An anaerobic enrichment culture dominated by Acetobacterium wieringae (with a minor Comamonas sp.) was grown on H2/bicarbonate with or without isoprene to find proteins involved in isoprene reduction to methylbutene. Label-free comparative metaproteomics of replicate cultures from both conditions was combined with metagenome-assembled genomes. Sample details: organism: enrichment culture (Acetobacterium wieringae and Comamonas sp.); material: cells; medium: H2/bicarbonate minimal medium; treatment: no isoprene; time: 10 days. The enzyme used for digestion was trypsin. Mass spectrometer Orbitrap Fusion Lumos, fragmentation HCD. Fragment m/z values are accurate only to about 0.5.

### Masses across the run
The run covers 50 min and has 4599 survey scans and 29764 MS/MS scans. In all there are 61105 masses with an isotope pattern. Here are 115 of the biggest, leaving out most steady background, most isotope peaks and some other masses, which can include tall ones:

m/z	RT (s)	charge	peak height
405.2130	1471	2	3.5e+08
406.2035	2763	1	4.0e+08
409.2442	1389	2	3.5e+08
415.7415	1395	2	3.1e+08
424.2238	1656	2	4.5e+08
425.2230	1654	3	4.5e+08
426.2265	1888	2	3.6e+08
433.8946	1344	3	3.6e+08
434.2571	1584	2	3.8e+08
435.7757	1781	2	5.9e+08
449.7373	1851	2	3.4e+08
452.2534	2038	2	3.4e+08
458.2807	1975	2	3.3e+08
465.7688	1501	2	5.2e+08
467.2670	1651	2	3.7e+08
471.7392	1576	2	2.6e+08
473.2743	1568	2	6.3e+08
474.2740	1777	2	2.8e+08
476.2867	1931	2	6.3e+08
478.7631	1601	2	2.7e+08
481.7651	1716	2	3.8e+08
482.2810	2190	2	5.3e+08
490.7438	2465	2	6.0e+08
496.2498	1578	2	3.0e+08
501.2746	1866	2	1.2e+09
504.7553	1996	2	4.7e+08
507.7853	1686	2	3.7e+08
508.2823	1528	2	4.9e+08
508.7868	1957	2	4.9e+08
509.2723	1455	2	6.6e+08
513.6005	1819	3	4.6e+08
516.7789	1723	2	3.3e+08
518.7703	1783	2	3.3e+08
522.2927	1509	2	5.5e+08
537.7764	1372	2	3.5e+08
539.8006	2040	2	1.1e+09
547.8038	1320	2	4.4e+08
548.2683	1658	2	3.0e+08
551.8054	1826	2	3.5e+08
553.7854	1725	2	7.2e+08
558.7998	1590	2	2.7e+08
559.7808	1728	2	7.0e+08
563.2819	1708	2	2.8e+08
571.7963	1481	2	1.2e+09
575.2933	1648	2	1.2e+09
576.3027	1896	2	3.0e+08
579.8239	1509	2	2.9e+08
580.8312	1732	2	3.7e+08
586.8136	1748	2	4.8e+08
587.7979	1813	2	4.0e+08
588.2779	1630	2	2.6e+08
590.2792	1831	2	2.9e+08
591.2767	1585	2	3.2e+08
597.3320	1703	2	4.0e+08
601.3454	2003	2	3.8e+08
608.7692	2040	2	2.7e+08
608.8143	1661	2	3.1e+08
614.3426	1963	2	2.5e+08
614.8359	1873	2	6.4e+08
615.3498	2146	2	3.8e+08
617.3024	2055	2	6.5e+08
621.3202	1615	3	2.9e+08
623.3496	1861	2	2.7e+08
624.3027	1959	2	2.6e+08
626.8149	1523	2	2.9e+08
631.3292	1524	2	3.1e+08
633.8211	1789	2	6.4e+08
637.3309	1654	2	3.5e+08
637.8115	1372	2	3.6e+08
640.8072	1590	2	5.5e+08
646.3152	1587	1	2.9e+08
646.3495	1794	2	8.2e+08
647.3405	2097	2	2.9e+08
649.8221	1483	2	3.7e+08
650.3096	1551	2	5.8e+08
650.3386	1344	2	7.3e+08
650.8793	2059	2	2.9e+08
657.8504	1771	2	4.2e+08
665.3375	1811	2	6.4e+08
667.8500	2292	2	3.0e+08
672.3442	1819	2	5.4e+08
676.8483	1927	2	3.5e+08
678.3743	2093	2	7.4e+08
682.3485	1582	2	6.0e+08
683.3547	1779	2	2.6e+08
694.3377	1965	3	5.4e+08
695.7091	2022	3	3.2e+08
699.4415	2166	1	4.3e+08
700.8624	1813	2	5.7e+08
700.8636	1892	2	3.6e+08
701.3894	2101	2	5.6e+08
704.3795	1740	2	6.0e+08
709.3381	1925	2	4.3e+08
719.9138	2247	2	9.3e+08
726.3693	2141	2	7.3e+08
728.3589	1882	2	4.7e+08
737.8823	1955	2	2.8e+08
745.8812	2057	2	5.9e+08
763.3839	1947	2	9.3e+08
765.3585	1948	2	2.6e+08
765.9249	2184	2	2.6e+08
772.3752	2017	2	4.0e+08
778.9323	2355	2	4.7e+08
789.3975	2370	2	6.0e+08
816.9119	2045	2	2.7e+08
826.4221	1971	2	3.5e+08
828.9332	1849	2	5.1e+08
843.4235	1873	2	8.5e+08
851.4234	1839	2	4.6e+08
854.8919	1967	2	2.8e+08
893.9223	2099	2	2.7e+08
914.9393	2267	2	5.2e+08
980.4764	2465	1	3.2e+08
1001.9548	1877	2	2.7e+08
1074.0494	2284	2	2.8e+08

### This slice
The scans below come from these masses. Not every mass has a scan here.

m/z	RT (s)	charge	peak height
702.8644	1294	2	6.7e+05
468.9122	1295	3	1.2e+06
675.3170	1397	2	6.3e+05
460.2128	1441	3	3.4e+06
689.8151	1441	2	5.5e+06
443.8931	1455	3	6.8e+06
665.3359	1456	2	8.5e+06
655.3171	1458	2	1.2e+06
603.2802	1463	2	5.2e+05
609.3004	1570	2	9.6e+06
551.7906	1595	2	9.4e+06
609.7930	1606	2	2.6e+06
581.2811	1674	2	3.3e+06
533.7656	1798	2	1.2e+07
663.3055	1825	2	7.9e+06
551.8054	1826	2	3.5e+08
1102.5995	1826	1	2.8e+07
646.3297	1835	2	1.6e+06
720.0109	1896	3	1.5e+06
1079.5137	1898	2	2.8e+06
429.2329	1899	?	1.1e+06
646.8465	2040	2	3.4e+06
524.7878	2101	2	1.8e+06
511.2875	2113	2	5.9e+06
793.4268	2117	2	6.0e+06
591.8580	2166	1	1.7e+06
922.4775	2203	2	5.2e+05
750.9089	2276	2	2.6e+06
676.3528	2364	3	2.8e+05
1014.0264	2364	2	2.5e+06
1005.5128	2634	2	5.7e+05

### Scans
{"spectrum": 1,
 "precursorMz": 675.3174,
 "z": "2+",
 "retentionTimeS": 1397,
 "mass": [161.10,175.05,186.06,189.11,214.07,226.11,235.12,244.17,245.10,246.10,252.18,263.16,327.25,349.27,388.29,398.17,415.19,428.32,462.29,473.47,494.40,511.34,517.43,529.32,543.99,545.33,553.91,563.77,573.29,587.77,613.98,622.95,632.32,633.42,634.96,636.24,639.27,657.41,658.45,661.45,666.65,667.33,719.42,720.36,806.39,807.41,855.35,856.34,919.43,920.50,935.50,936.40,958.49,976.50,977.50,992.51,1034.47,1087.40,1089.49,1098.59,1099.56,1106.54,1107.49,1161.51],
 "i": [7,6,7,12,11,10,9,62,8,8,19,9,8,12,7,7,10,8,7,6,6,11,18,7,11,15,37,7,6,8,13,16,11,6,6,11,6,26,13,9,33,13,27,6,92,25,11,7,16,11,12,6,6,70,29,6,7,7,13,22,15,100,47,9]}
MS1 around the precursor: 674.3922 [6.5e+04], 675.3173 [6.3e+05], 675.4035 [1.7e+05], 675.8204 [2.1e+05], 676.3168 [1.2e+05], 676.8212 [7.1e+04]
Match: TSGQGLSSDEAAAR, 99%
Fragment ions:
- 175.05: y1
- 388.29: y4
- 517.43: y5
- 632.32: y6
- 719.42: y7
- 806.39: y8
- 919.43: y9
- 976.50: y10
- 1161.51: y12
- 189.11: b2
- 958.49: y10-H2O
- 161.10: a2
- 246.10: b3 or y2
- 666.65: precursor-H2O++
- 633.42: y6 isotope
- 720.36: y7 isotope
- 807.41: y8 isotope
- 920.50: y9 isotope
- 977.50: y10 isotope

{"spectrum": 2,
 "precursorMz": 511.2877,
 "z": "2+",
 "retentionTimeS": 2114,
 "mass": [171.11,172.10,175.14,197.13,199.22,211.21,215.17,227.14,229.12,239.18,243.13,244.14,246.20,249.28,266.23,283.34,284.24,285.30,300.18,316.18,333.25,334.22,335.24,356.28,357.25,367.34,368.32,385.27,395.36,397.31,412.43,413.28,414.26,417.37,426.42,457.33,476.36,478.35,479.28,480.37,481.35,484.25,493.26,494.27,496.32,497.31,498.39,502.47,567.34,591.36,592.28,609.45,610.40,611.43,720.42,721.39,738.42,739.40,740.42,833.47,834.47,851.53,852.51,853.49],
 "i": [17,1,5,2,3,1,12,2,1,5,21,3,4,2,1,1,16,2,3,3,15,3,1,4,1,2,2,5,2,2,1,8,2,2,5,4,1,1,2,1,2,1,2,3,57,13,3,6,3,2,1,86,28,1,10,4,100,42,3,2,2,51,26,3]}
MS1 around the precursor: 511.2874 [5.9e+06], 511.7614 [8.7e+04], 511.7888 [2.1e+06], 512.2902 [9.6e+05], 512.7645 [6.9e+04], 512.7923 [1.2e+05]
Match: GLLELYSAR, 99%
Fragment ions:
- 175.14: y1
- 246.20: y2
- 333.25: y3
- 496.32: y4
- 609.45: y5
- 738.42: y6
- 851.53: y7
- 426.42: y7++
- 171.11: b2
- 284.24: b3
- 413.28: b4
- 316.18: y3-NH3
- 591.36: y5-H2O
- 720.42: y6-H2O
- 833.47: y7-H2O
- 395.36: b4-H2O
- 385.27: a4
- 502.47: precursor-H2O++
- 414.26: b4 isotope
- 497.31: y4 isotope
- 610.40: y5 isotope
- 739.40: y6 isotope
- 852.51: y7 isotope

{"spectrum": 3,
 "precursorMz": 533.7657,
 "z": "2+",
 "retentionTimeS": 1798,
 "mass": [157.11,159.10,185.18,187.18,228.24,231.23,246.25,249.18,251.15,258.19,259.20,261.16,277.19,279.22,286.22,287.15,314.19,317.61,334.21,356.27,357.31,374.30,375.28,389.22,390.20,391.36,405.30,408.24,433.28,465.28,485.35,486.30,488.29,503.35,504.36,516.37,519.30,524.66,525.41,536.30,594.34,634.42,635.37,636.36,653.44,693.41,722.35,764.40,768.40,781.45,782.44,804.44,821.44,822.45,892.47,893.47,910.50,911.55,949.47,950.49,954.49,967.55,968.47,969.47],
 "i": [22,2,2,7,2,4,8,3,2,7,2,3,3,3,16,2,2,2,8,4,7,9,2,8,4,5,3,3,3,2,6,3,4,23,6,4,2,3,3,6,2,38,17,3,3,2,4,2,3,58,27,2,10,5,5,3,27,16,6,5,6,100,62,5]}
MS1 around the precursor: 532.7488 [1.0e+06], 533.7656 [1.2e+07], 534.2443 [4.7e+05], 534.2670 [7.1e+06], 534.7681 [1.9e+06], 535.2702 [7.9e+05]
Match: VGEFMEQVK, 99%
Fragment ions:
- 246.25: y2
- 374.30: y3
- 503.35: y4
- 634.42: y5
- 781.45: y6
- 910.50: y7
- 967.55: y8
- 157.11: b2
- 286.22: b3
- 433.28: b4
- 693.41: b6
- 821.44: b7
- 228.24: y2-H2O
- 356.27: y3-H2O
- 357.31: y3-NH3
- 485.35: y4-H2O
- 764.40: y6-NH3
- 949.47: y8-H2O
- 804.44: b7-NH3
- 258.19: a3
- 405.30: a4
- 536.30: a5
- 375.28: y3 isotope
- 504.36: y4 isotope
- 635.37: y5 isotope
- 782.44: y6 isotope
- 822.45: b7 isotope
- 911.55: y7 isotope
- 968.47: y8 isotope

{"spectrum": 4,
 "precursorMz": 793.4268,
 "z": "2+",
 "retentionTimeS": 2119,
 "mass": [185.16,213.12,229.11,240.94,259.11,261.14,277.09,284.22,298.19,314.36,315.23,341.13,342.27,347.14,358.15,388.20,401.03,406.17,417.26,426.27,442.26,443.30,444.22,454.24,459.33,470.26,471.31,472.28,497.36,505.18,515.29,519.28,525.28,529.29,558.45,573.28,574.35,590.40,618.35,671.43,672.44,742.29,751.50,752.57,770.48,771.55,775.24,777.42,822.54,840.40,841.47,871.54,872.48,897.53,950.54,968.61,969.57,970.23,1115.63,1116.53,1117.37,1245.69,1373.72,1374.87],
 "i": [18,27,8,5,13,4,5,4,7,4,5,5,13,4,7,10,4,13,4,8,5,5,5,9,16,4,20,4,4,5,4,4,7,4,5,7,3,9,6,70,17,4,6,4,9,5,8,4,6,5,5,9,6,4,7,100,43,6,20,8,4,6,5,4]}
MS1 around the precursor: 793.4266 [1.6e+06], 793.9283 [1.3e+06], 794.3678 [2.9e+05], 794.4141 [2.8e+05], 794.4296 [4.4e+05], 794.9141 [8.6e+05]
Match: LVEEFPTVPDAGIAK, 99%
Fragment ions:
- 388.20: y4
- 459.33: y5
- 574.35: y6
- 671.43: y7
- 770.48: y8
- 871.54: y9
- 968.61: y10
- 1115.63: y11
- 558.45: y11++
- 1373.72: y13
- 213.12: b2
- 342.27: b3
- 471.31: b4
- 618.35: b5
- 442.26: y5-NH3
- 950.54: y10-H2O
- 454.24: b4-NH3
- 897.53: b8-H2O
- 185.16: a2
- 590.40: a5
- 472.28: b4 isotope
- 672.44: y7 isotope
- 771.55: y8 isotope
- 872.48: y9 isotope
- 969.57: y10 isotope
- 1116.53: y11 isotope
- 1374.87: y13 isotope

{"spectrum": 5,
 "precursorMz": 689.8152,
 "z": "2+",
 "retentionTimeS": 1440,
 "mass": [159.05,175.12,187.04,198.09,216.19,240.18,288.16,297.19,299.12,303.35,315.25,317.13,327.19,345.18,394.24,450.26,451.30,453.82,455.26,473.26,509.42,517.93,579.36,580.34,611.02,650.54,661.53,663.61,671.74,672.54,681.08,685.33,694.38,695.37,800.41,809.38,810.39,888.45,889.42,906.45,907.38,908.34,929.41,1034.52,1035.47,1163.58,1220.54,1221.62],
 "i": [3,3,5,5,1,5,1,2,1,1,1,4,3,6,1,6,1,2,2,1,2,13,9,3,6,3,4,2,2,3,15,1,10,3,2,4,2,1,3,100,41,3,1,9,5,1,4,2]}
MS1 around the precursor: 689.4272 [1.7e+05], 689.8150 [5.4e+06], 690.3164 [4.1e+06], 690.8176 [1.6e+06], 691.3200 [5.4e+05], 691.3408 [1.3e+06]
Match: GTGEKPDDEFGAR, 99%
Fragment ions:
- 175.12: y1
- 450.26: y4
- 579.36: y5
- 694.38: y6
- 809.38: y7
- 906.45: y8
- 453.82: y8++
- 1034.52: y9
- 517.93: y9++
- 1220.54: y11
- 611.02: y11++
- 661.53: y12++
- 159.05: b2
- 345.18: b4
- 473.26: b5
- 685.33: b7
- 800.41: b8
- 929.41: b9
- 888.45: y8-H2O
- 889.42: y8-NH3
- 198.09: b3-H2O
- 327.19: b4-H2O
- 455.26: b5-H2O
- 317.13: a4
- 681.08: precursor-H2O++
- 451.30: y4 isotope
- 580.34: y5 isotope
- 695.37: y6 isotope
- 810.39: y7 isotope
- 907.38: y8 isotope
- 1035.47: y9 isotope
- 1221.62: y11 isotope

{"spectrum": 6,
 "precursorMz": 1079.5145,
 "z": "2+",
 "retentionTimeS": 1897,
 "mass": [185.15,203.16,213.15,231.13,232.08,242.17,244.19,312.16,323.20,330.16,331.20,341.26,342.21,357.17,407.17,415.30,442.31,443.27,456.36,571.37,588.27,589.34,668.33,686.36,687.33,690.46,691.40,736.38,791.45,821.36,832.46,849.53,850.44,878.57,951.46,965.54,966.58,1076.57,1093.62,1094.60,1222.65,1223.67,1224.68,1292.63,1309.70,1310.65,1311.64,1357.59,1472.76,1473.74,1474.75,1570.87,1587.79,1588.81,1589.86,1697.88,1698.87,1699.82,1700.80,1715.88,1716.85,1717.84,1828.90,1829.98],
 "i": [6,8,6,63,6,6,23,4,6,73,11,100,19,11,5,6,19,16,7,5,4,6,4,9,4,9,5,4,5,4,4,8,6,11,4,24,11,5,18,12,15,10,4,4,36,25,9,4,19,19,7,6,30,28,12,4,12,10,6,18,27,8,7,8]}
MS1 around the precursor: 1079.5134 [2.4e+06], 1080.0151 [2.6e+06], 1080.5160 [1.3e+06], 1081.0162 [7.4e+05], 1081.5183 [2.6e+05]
Match: TEVIQDYSEQSSTTFTPPK, 99%
Fragment ions:
- 244.19: y2
- 341.26: y3
- 442.31: y4
- 589.34: y5
- 690.46: y6
- 791.45: y7
- 878.57: y8
- 965.54: y9
- 1093.62: y10
- 1222.65: y11
- 1309.70: y12
- 1472.76: y13
- 1587.79: y14
- 1715.88: y15
- 1828.90: y16
- 231.13: b2
- 330.16: b3
- 443.27: b4
- 686.36: b6
- 849.53: b7
- 1716.85: b15
- 323.20: y3-H2O
- 1076.57: y10-NH3
- 1292.63: y12-NH3
- 1570.87: y14-NH3
- 1697.88: y15-H2O
- 213.15: b2-H2O
- 312.16: b3-H2O
- 668.33: b6-H2O
- 832.46: b7-NH3
- 203.16: a2
- 415.30: a4
- 821.36: a7
- 1698.87: b15-H2O or y15-NH3
- 687.33: b6 isotope
- 691.40: y6 isotope
- 850.44: b7 isotope
- 966.58: y9 isotope
- 1094.60: y10 isotope
- 1223.67: y11 isotope
- 1310.65: y12 isotope
- 1473.74: y13 isotope
- 1588.81: y14 isotope
- 1717.84: b15 isotope
- 1829.98: y16 isotope

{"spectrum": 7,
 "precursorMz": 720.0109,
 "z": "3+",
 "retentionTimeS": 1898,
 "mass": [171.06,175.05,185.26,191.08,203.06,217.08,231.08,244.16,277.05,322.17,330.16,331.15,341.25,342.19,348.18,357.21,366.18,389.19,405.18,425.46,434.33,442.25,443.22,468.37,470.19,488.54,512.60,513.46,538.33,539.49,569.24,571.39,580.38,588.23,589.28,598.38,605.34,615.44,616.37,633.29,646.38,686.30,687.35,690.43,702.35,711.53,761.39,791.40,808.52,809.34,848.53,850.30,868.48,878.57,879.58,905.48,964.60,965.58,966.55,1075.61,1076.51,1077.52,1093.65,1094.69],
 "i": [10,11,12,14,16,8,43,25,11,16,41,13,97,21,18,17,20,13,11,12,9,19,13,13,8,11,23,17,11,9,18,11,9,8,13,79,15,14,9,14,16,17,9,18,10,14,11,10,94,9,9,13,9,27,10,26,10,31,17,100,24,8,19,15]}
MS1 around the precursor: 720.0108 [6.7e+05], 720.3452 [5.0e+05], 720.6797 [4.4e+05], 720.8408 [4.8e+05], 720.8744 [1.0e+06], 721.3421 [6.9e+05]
The same neutral mass as scan 6, in a different charge state and at about the same time. Shared peaks include scan 6's y3, y4, y5, y6, y7, y8, y9 and y10.
Match: TEVIQDYSEQSSTTFTPPK, 99%
Fragment ions:
- 244.16: y2
- 341.25: y3
- 442.25: y4
- 589.28: y5
- 690.43: y6
- 791.40: y7
- 878.57: y8
- 965.58: y9
- 1093.65: y10
- 964.60: y17++
- 231.08: b2
- 330.16: b3
- 686.30: b6
- 588.23: b10-H2O++
- 203.06: a2
- 571.39: b5 or y5-H2O
- 687.35: b6 isotope
- 879.58: y8 isotope
- 966.55: y9 isotope
- 1094.69: y10 isotope

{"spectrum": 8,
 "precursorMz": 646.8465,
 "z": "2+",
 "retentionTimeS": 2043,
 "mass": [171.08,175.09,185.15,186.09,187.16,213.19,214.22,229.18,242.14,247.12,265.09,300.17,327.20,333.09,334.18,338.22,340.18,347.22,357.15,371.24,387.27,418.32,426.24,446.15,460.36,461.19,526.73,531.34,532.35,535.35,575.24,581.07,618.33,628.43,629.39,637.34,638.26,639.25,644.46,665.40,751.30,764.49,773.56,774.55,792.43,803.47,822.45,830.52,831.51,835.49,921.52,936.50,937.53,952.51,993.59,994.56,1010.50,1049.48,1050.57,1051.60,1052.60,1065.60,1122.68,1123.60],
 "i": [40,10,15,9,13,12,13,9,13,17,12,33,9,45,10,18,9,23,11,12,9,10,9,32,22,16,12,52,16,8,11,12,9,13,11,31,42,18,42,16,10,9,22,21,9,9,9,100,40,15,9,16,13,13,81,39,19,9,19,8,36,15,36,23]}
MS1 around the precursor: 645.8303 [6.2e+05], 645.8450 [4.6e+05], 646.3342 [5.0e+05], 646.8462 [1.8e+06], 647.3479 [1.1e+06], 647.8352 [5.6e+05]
Match: GIEYGEIALTAR, 99%
Fragment ions:
- 175.09: y1
- 347.22: y3
- 460.36: y4
- 531.34: y5
- 644.46: y6
- 773.56: y7
- 387.27: y7++
- 830.52: y8
- 993.59: y9
- 1122.68: y10
- 618.33: y11++
- 171.08: b2
- 300.17: b3
- 229.18: y2-NH3
- 638.26: precursor-H2O++
- 532.35: y5 isotope
- 831.51: y8 isotope
- 994.56: y9 isotope
- 1123.60: y10 isotope

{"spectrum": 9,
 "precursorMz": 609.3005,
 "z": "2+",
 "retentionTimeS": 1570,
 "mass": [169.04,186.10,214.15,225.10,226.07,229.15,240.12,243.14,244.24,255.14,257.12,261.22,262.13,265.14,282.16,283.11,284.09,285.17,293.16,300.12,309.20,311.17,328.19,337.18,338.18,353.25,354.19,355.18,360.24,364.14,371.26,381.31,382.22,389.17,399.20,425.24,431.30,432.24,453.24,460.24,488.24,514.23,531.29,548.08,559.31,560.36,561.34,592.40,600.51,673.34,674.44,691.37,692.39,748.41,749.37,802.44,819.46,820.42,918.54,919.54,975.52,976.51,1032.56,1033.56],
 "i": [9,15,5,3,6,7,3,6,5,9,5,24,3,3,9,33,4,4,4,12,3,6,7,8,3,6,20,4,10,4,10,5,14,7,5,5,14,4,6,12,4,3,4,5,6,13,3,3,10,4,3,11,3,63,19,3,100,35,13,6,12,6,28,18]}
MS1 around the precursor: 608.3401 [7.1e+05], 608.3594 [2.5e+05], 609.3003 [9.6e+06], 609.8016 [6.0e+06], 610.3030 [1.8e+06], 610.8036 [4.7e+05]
Match: ANGGVAGMEAVNK, 99%
Fragment ions:
- 261.22: y2
- 360.24: y3
- 431.30: y4
- 560.36: y5
- 691.37: y6
- 748.41: y7
- 819.46: y8
- 918.54: y9
- 460.24: y9++
- 975.52: y10
- 488.24: y10++
- 1032.56: y11
- 186.10: b2
- 300.12: b4
- 399.20: b5
- 673.34: y6-H2O
- 337.18: y6-H2O++
- 802.44: y8-NH3
- 169.04: b2-NH3
- 225.10: b3-H2O
- 226.07: b3-NH3
- 282.16: b4-H2O
- 283.11: b4-NH3
- 381.31: b5-H2O
- 382.22: b5-NH3
- 453.24: b6-NH3
- 371.26: a5
- 600.51: precursor-H2O++
- 432.24: y4 isotope
- 561.34: y5 isotope
- 692.39: y6 isotope
- 749.37: y7 isotope
- 820.42: y8 isotope
- 919.54: y9 isotope
- 976.51: y10 isotope
- 1033.56: y11 isotope

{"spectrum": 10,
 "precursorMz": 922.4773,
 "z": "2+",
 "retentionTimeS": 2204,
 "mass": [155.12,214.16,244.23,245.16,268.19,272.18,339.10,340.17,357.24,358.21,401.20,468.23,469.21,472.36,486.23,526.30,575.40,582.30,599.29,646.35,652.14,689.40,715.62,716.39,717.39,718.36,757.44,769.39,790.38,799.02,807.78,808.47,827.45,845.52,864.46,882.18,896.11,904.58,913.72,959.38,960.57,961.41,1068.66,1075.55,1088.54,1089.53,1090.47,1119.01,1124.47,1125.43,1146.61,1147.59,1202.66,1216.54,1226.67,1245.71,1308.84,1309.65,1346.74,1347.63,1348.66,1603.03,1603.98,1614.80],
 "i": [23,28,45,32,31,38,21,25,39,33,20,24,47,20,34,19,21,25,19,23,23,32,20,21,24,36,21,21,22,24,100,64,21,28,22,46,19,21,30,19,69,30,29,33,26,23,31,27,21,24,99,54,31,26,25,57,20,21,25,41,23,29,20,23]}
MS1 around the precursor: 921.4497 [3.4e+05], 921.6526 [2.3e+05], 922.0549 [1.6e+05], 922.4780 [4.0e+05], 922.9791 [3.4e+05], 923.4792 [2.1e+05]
Match: QIDELVADGTISGGMLPK, 99%
Fragment ions:
- 244.23: y2
- 689.40: y7
- 960.57: y10
- 1075.55: y11
- 1146.61: y12
- 1245.71: y13
- 486.23: b4
- 599.29: b5
- 769.39: b7
- 340.17: b3-NH3
- 468.23: b4-H2O
- 469.21: b4-NH3
- 582.30: b5-NH3
- 214.16: a2
- 357.24: b3 or y3
- 913.72: precursor-H2O++
- 961.41: y10 isotope
- 1147.59: y12 isotope

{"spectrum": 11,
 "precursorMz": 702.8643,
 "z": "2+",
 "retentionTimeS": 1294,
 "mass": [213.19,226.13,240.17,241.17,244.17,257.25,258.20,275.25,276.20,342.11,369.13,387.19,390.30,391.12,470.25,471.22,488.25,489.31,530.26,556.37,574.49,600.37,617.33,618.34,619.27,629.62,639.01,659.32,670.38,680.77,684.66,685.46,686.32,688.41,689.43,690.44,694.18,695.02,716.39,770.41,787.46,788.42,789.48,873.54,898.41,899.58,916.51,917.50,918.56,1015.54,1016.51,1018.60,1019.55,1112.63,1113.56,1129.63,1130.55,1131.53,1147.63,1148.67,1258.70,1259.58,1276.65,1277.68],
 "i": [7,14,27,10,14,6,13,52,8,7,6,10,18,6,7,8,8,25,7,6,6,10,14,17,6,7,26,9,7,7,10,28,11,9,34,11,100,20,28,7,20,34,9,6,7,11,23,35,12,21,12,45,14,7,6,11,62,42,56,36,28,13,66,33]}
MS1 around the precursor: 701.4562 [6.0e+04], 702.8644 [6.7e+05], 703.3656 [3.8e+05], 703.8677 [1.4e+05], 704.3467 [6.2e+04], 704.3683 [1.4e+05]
Match: KEETEVAEVDKK, 99%
Fragment ions:
- 275.25: y2
- 390.30: y3
- 489.31: y4
- 618.34: y5
- 689.43: y6
- 788.42: y7
- 917.50: y8
- 1018.60: y9
- 1147.63: y10
- 574.49: y10++
- 1276.65: y11
- 639.01: y11++
- 258.20: b2
- 387.19: b3
- 488.25: b4
- 617.33: b5
- 716.39: b6
- 787.46: b7
- 916.51: b8
- 1015.54: b9
- 1130.55: b10
- 1258.70: b11
- 257.25: y2-H2O
- 1129.63: y10-H2O
- 240.17: b2-H2O
- 369.13: b3-H2O
- 470.25: b4-H2O
- 471.22: b4-NH3
- 898.41: b8-H2O
- 1112.63: b10-H2O
- 688.41: a6
- 600.37: b5-NH3 or y5-H2O
- 899.58: y8-H2O or b8-NH3
- 694.18: precursor-H2O++
- 391.12: y3 isotope
- 619.27: y5 isotope
- 690.44: y6 isotope
- 789.48: y7 isotope
- 918.56: y8 isotope
- 1016.51: b9 isotope
- 1019.55: y9 isotope
- 1131.53: b10 isotope
- 1148.67: y10 isotope
- 1259.58: b11 isotope
- 1277.68: y11 isotope

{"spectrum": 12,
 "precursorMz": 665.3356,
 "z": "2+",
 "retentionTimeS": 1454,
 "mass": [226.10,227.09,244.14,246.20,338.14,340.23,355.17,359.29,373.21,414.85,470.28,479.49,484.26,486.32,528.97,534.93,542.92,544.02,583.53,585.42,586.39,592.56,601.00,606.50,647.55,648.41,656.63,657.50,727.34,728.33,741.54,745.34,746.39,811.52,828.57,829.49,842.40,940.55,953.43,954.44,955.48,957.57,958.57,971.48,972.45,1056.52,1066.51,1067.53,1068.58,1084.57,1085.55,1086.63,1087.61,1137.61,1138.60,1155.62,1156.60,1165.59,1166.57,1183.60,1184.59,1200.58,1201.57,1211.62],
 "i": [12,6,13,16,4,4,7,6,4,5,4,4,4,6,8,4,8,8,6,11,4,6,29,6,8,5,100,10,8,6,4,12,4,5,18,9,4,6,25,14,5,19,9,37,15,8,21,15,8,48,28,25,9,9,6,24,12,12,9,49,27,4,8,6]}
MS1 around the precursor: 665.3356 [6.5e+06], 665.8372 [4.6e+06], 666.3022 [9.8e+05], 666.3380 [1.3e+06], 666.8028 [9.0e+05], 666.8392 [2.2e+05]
Match: ENEESRPELVK, 99%
Fragment ions:
- 246.20: y2
- 359.29: y3
- 585.42: y5
- 741.54: y6
- 828.57: y7
- 414.85: y7++
- 957.57: y8
- 479.49: y8++
- 1086.63: y9
- 544.02: y9++
- 1200.58: y10
- 601.00: y10++
- 244.14: b2
- 373.21: b3
- 745.34: b6
- 842.40: b7
- 971.48: b8
- 1084.57: b9
- 1183.60: b10
- 811.52: y7-NH3
- 940.55: y8-NH3
- 226.10: b2-H2O
- 355.17: b3-H2O
- 484.26: b4-H2O
- 727.34: b6-H2O
- 953.43: b8-H2O
- 1066.51: b9-H2O
- 1165.59: b10-H2O
- 1056.52: a9
- 1155.62: a10
- 656.63: precursor-H2O++
- 586.39: y5 isotope
- 746.39: b6 isotope
- 829.49: y7 isotope
- 958.57: y8 isotope
- 972.45: b8 isotope
- 1085.55: b9 isotope
- 1087.61: y9 isotope
- 1184.59: b10 isotope

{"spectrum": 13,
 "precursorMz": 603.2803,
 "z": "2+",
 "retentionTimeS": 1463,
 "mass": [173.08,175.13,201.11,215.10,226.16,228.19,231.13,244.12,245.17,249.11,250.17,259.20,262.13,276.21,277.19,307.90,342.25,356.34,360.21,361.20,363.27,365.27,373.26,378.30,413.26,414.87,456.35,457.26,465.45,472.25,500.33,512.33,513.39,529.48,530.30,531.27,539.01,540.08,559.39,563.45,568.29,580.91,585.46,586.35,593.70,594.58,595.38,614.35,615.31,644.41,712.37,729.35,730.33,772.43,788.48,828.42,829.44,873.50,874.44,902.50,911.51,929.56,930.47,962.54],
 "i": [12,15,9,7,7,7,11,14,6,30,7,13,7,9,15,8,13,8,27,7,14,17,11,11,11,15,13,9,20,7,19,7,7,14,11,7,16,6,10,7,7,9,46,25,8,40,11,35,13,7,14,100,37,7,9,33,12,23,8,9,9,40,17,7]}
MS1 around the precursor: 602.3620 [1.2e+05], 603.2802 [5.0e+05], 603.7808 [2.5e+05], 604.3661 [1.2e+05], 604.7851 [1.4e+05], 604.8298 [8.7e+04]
Match: EFTVNN[Deamidated]HSTR, 55% / EFTVN[Deamidated]NHSTR, 45%
Fragment ions (top candidate):
- 175.13: y1
- 276.21: y2
- 363.27: y3
- 500.33: y4
- 615.31: y5
- 729.35: y6
- 365.27: y6++
- 828.42: y7
- 414.87: y7++
- 929.56: y8
- 465.45: y8++
- 539.01: y9++
- 277.19: b2
- 378.30: b3
- 712.37: y6-NH3
- 356.34: y6-H2O++
- 911.51: y8-H2O
- 360.21: b3-H2O
- 249.11: a2
- 902.50: a8
- 259.20: b2-H2O or y2-NH3
- 594.58: precursor-H2O++
- 730.33: y6 isotope
- 829.44: y7 isotope

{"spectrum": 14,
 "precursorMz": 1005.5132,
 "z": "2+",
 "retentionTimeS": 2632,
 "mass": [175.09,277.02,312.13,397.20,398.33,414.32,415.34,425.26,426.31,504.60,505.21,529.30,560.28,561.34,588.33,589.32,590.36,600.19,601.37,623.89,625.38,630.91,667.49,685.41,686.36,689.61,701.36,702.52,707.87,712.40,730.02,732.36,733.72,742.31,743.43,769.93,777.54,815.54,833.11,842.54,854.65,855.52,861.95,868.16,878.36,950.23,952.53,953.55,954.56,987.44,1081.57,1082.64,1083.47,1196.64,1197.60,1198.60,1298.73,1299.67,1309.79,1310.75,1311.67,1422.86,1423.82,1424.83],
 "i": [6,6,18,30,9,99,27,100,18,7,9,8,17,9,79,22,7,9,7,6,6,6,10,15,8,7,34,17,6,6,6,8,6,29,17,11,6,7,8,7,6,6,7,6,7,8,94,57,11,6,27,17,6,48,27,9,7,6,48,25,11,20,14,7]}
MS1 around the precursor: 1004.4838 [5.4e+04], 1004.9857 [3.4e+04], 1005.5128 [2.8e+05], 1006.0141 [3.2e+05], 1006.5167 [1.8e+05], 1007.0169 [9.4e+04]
Match: [Gln->pyro-Glu]-QAELYLLDEPIGGVDPAAR, 99%
Fragment ions:
- 175.09: y1
- 414.32: y4
- 529.30: y5
- 685.41: y7
- 742.31: y8
- 952.53: y10
- 1081.57: y11
- 1196.64: y12
- 1309.79: y13
- 1422.86: y14
- 950.23: y18++
- 312.13: b3
- 425.26: b4
- 588.33: b5
- 701.36: b6
- 667.49: y7-H2O
- 560.28: a5
- 397.20: a4 or y4-NH3
- 415.34: y4 isotope
- 426.31: b4 isotope
- 589.32: b5 isotope
- 686.36: y7 isotope
- 702.52: b6 isotope
- 743.43: y8 isotope
- 953.55: y10 isotope
- 1082.64: y11 isotope
- 1197.60: y12 isotope
- 1310.75: y13 isotope
- 1423.82: y14 isotope

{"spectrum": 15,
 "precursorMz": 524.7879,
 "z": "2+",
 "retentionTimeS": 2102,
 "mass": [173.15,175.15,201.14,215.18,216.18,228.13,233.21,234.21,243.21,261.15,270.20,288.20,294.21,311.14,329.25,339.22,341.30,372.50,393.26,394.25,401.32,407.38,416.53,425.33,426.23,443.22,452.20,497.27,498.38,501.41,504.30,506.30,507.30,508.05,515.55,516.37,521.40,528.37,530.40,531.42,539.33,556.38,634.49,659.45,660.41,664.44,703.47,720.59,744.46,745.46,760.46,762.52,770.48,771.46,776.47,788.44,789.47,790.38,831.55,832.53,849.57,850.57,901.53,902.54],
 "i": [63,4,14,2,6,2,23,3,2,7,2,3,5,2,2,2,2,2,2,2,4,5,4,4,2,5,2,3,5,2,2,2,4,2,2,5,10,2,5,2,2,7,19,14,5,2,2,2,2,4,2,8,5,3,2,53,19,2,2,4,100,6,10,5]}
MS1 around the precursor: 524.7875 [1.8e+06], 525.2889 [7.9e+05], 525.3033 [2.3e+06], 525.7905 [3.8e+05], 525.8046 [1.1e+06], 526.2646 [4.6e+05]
Match: FLEEELLR, 99%
Fragment ions:
- 175.15: y1
- 288.20: y2
- 401.32: y3
- 530.40: y4
- 659.45: y5
- 788.44: y6
- 901.53: y7
- 261.15: b2
- 270.20: y2-H2O
- 770.48: y6-H2O
- 243.21: b2-H2O
- 233.21: a2
- 531.42: y4 isotope
- 660.41: y5 isotope
- 789.47: y6 isotope
- 902.54: y7 isotope

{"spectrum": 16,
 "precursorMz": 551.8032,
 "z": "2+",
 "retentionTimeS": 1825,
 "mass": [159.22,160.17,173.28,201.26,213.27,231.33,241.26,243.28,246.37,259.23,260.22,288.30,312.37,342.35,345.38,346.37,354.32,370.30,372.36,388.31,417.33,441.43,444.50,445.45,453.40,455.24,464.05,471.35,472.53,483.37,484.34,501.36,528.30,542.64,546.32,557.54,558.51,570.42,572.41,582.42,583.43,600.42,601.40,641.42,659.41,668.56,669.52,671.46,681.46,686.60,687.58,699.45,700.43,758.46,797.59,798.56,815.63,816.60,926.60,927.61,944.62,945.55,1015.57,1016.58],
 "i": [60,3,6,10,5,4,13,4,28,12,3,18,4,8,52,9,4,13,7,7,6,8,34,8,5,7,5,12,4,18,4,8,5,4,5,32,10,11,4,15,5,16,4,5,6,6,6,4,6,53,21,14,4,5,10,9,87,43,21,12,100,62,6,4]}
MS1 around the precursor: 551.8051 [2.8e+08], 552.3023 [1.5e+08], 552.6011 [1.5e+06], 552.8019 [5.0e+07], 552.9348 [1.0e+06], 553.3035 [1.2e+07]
Match: SAEEELVVVK, 99%
Fragment ions:
- 246.37: y2
- 345.38: y3
- 444.50: y4
- 557.54: y5
- 686.60: y6
- 815.63: y7
- 944.62: y8
- 159.22: b2
- 288.30: b3
- 417.33: b4
- 546.32: b5
- 659.41: b6
- 758.46: b7
- 668.56: y6-H2O
- 797.59: y7-H2O
- 926.60: y8-H2O
- 528.30: b5-H2O
- 641.42: b6-H2O
- 445.45: y4 isotope
- 558.51: y5 isotope
- 687.58: y6 isotope
- 816.60: y7 isotope
- 945.55: y8 isotope

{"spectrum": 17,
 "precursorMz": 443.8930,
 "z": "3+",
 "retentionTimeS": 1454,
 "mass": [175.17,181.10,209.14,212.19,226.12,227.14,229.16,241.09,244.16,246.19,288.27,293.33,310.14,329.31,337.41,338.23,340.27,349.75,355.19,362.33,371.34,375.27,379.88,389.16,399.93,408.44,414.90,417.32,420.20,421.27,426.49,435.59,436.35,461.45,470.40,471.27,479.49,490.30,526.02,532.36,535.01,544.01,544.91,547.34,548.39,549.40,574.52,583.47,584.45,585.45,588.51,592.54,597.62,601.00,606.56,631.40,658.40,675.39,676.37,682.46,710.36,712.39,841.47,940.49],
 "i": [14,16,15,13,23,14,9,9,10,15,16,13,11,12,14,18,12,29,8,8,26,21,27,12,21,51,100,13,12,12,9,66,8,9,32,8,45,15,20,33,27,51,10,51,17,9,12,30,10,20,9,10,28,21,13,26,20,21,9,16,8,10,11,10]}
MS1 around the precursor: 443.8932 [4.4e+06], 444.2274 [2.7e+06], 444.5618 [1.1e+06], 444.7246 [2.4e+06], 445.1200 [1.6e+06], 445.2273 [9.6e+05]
Same neutral mass as scan 12, in a different charge state and at about the same time. Shared peaks include that scan's b2, y2, y5, y7++, y8++, y9++ and y10++.
Match: ENEESRPELVK, 99%
Fragment ions:
- 246.19: y2
- 585.45: y5
- 293.33: y5++
- 371.34: y6++
- 414.90: y7++
- 479.49: y8++
- 544.01: y9++
- 601.00: y10++
- 244.16: b2
- 229.16: y2-NH3
- 226.12: b2-H2O
- 355.19: b3-H2O
- 583.47: b10-H2O++
- 470.40: y8-H2O++ or y4-H2O

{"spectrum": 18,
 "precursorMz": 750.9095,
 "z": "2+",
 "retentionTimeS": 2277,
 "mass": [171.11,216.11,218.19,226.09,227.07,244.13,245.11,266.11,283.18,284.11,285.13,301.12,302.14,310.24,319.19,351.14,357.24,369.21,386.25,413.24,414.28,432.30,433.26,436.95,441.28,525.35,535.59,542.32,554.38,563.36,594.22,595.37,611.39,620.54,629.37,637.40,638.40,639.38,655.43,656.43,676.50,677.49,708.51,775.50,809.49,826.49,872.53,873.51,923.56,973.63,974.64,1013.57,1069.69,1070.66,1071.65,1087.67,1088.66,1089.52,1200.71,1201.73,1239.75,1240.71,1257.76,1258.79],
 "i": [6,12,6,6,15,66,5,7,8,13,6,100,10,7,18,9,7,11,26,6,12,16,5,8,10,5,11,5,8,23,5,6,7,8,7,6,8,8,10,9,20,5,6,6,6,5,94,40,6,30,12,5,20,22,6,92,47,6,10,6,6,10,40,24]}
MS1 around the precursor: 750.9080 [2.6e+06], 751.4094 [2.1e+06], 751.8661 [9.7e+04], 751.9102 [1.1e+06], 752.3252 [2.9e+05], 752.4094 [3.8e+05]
Match: DQGINTPVLMLTAK, 99%
Fragment ions:
- 218.19: y2
- 319.19: y3
- 432.30: y4
- 563.36: y5
- 676.50: y6
- 775.50: y7
- 872.53: y8
- 436.95: y8++
- 973.63: y9
- 1087.67: y10
- 1200.71: y11
- 1257.76: y12
- 244.13: b2
- 301.12: b3
- 414.28: b4
- 629.37: b6
- 1070.66: y10-NH3
- 1239.75: y12-H2O
- 1240.71: y12-NH3
- 226.09: b2-H2O
- 227.07: b2-NH3
- 283.18: b3-H2O
- 284.11: b3-NH3
- 611.39: b6-H2O
- 708.51: b7-H2O
- 216.11: a2
- 386.25: a4
- 1069.69: y10-H2O or b10
- 433.26: y4 isotope
- 677.49: y6 isotope
- 873.51: y8 isotope
- 974.64: y9 isotope
- 1071.65: y10-NH3 isotope
- 1088.66: y10 isotope
- 1201.73: y11 isotope
- 1258.79: y12 isotope

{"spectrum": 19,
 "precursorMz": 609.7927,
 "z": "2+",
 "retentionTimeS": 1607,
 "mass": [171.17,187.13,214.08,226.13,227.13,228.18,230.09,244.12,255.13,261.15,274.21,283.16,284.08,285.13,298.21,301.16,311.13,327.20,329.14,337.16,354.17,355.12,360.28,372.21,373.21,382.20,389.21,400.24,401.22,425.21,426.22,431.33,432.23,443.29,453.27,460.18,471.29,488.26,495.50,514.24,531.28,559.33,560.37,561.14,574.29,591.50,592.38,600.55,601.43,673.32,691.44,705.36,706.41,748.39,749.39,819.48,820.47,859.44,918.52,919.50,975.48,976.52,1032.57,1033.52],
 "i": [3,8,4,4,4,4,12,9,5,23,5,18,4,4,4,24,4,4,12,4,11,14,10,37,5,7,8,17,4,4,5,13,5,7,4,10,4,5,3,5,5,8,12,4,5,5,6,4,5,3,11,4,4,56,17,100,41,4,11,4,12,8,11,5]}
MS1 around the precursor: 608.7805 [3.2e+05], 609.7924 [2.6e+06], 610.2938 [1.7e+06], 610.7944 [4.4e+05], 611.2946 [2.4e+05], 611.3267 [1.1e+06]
Compared with scan 9, the neutral mass is about 0.98 Da heavier. Recurring here: scan 9's y5, y6, y7, y8, y9, y10, y10++ and y11.
Match: AN[Deamidated]GGVAGMEAVNK, 98%
Fragment ions:
- 261.15: y2
- 360.28: y3
- 431.33: y4
- 560.37: y5
- 691.44: y6
- 748.39: y7
- 819.48: y8
- 918.52: y9
- 975.48: y10
- 488.26: y10++
- 1032.57: y11
- 574.29: y12++
- 187.13: b2
- 244.12: b3
- 301.16: b4
- 400.24: b5
- 471.29: b6
- 859.44: b10
- 673.32: y6-H2O
- 226.13: b3-H2O
- 283.16: b4-H2O
- 382.20: b5-H2O
- 453.27: b6-H2O
- 372.21: a5
- 443.29: a6
- 401.22: b5 isotope
- 749.39: y7 isotope
- 820.47: y8 isotope
- 919.50: y9 isotope
- 976.52: y10 isotope
- 1033.52: y11 isotope

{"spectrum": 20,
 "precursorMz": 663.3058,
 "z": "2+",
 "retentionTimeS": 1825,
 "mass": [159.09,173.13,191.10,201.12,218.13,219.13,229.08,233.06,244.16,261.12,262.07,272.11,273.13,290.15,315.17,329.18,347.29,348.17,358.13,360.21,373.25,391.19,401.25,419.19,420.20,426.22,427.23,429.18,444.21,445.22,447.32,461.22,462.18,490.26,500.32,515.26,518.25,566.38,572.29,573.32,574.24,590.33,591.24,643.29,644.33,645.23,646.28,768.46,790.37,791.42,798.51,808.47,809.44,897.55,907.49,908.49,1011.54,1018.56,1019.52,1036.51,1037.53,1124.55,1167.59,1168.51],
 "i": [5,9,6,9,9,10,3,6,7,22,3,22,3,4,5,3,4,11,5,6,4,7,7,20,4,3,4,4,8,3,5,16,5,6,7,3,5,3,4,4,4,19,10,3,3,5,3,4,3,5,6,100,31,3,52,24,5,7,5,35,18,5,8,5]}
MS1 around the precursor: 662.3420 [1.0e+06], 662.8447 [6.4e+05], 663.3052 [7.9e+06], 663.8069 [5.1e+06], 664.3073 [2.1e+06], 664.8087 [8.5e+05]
Match: ASMEVFAENEAK, 99%
Fragment ions:
- 218.13: y2
- 347.29: y3
- 461.22: y4
- 590.33: y5
- 808.47: y7
- 907.49: y8
- 1036.51: y9
- 1167.59: y10
- 159.09: b2
- 290.15: b3
- 419.19: b4
- 518.25: b5
- 201.12: y2-NH3
- 329.18: y3-H2O
- 444.21: y4-NH3
- 572.29: y5-H2O
- 643.29: y6-H2O
- 644.33: y6-NH3
- 790.37: y7-H2O
- 791.42: y7-NH3
- 1018.56: y9-H2O
- 272.11: b3-H2O
- 401.25: b4-H2O
- 500.32: b5-H2O
- 391.19: a4
- 490.26: a5
- 420.20: b4 isotope
- 445.22: y4-NH3 isotope
- 462.18: y4 isotope
- 809.44: y7 isotope
- 908.49: y8 isotope
- 1037.53: y9 isotope
- 1168.51: y10 isotope

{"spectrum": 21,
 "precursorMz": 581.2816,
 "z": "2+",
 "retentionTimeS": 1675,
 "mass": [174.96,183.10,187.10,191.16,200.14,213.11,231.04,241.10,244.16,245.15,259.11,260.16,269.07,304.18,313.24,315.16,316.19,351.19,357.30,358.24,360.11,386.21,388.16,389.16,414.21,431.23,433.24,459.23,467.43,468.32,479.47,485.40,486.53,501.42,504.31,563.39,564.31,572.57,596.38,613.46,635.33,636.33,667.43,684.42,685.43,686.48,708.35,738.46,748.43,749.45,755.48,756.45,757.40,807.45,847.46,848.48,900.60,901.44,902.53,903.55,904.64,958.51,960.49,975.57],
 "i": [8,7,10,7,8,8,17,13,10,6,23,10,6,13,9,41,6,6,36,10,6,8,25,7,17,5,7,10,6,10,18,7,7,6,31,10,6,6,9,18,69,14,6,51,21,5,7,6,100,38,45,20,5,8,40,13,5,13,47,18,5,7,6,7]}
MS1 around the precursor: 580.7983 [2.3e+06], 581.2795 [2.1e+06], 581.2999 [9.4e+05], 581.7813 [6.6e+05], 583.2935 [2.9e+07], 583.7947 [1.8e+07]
Match: ADQVLMAEER, 99%
Fragment ions:
- 304.18: y2
- 433.24: y3
- 504.31: y4
- 635.33: y5
- 748.43: y6
- 847.46: y7
- 975.57: y8
- 187.10: b2
- 315.16: b3
- 414.21: b4
- 958.51: y8-NH3
- 479.47: y8-H2O++
- 386.21: a4
- 636.33: y5 isotope
- 749.45: y6 isotope
- 848.48: y7 isotope

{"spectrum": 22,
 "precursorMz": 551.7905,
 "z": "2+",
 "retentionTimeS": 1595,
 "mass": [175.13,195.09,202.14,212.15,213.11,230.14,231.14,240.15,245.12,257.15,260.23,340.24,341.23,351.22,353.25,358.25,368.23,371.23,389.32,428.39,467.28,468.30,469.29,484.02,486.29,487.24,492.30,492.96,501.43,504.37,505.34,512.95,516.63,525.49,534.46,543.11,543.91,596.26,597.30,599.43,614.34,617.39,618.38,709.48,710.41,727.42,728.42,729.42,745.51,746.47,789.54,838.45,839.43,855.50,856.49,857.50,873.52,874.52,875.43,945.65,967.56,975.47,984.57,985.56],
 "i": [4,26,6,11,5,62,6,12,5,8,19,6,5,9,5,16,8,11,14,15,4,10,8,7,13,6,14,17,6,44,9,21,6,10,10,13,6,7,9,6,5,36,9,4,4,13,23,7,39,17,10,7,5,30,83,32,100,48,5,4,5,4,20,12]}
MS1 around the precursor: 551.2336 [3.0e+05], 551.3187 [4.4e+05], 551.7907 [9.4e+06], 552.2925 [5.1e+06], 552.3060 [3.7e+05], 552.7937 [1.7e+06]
Match: TQQQLDELK, 99%
Fragment ions:
- 260.23: y2
- 389.32: y3
- 504.37: y4
- 617.39: y5
- 745.51: y6
- 873.52: y7
- 501.43: y8++
- 230.14: b2
- 358.25: b3
- 486.29: b4
- 371.23: y3-H2O
- 727.42: y6-H2O
- 728.42: y6-NH3
- 855.50: y7-H2O
- 856.49: y7-NH3
- 428.39: y7-H2O++
- 984.57: y8-NH3
- 212.15: b2-H2O
- 340.24: b3-H2O
- 468.30: b4-H2O
- 202.14: a2
- 543.11: precursor-H2O++
- 505.34: y4 isotope
- 618.38: y5 isotope
- 729.42: y6-NH3 isotope
- 746.47: y6 isotope
- 857.50: y7-NH3 isotope
- 874.52: y7 isotope
- 985.56: y8-NH3 isotope

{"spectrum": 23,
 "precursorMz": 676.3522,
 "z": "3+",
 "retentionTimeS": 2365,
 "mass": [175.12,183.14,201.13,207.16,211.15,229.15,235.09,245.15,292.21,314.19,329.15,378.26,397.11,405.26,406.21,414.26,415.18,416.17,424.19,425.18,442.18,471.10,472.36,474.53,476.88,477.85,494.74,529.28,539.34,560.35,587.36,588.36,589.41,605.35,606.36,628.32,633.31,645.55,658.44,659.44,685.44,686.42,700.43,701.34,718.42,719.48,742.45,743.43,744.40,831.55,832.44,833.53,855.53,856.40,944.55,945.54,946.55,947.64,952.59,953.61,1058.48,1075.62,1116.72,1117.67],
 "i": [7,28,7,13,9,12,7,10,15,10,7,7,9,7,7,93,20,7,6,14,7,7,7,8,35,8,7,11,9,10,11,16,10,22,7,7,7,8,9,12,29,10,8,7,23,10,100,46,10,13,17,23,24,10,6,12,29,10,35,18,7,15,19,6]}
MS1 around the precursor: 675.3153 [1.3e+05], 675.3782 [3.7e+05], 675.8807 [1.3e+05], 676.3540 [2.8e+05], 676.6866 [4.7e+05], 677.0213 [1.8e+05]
Compared with scan 14, this peptide measures about 17.02 Da heavier. Recurring here: scan 14's y1, y4, y5, y7, y8 and y10. Shifted by that mass: scan 14's b3 to 329.15, b4 to 442.18, b5 to 605.35, b6 to 718.42.
Match: QAELYLLDEPIGGVDPAAR, 99%
Fragment ions:
- 175.12: y1
- 414.26: y4
- 529.28: y5
- 628.32: y6
- 685.44: y7
- 742.45: y8
- 855.53: y9
- 952.59: y10
- 476.88: y10++
- 329.15: b3
- 442.18: b4
- 605.35: b5
- 718.42: b6
- 831.55: b7
- 946.55: b8
- 1075.62: b9
- 229.15: y2-NH3
- 183.14: b2-NH3
- 424.19: b4-H2O
- 425.18: b4-NH3
- 588.36: b5-NH3
- 700.43: b13++ or b6-H2O
- 415.18: y4 isotope
- 606.36: b5 isotope
- 686.42: y7 isotope
- 719.48: b6 isotope
- 743.43: y8 isotope
- 856.40: y9 isotope
- 947.64: b8 isotope
- 953.61: y10 isotope

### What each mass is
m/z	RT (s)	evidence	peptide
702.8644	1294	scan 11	KEETEVAEVDKK
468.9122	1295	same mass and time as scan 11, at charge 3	KEETEVAEVDKK
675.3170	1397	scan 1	TSGQGLSSDEAAAR
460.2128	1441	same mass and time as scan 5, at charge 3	GTGEKPDDEFGAR
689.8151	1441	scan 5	GTGEKPDDEFGAR
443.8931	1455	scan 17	ENEESRPELVK
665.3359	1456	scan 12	ENEESRPELVK
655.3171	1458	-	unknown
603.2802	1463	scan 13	EFTVNN[Deamidated]HSTR (site uncertain)
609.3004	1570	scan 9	ANGGVAGMEAVNK
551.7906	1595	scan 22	TQQQLDELK
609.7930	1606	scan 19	AN[Deamidated]GGVAGMEAVNK
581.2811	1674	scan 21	ADQVLMAEER
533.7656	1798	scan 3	VGEFMEQVK
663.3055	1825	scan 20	ASMEVFAENEAK
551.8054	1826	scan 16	SAEEELVVVK
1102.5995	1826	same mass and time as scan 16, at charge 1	SAEEELVVVK
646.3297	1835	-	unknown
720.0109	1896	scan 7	TEVIQDYSEQSSTTFTPPK
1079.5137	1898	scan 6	TEVIQDYSEQSSTTFTPPK
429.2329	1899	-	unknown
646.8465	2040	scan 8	GIEYGEIALTAR
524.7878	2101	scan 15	FLEEELLR
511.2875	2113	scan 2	GLLELYSAR
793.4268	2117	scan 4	LVEEFPTVPDAGIAK
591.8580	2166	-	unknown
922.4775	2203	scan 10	QIDELVADGTISGGMLPK
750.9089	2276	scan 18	DQGINTPVLMLTAK
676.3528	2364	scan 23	QAELYLLDEPIGGVDPAAR
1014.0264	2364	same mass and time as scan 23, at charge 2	QAELYLLDEPIGGVDPAAR
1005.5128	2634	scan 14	[Gln->pyro-Glu]-QAELYLLDEPIGGVDPAAR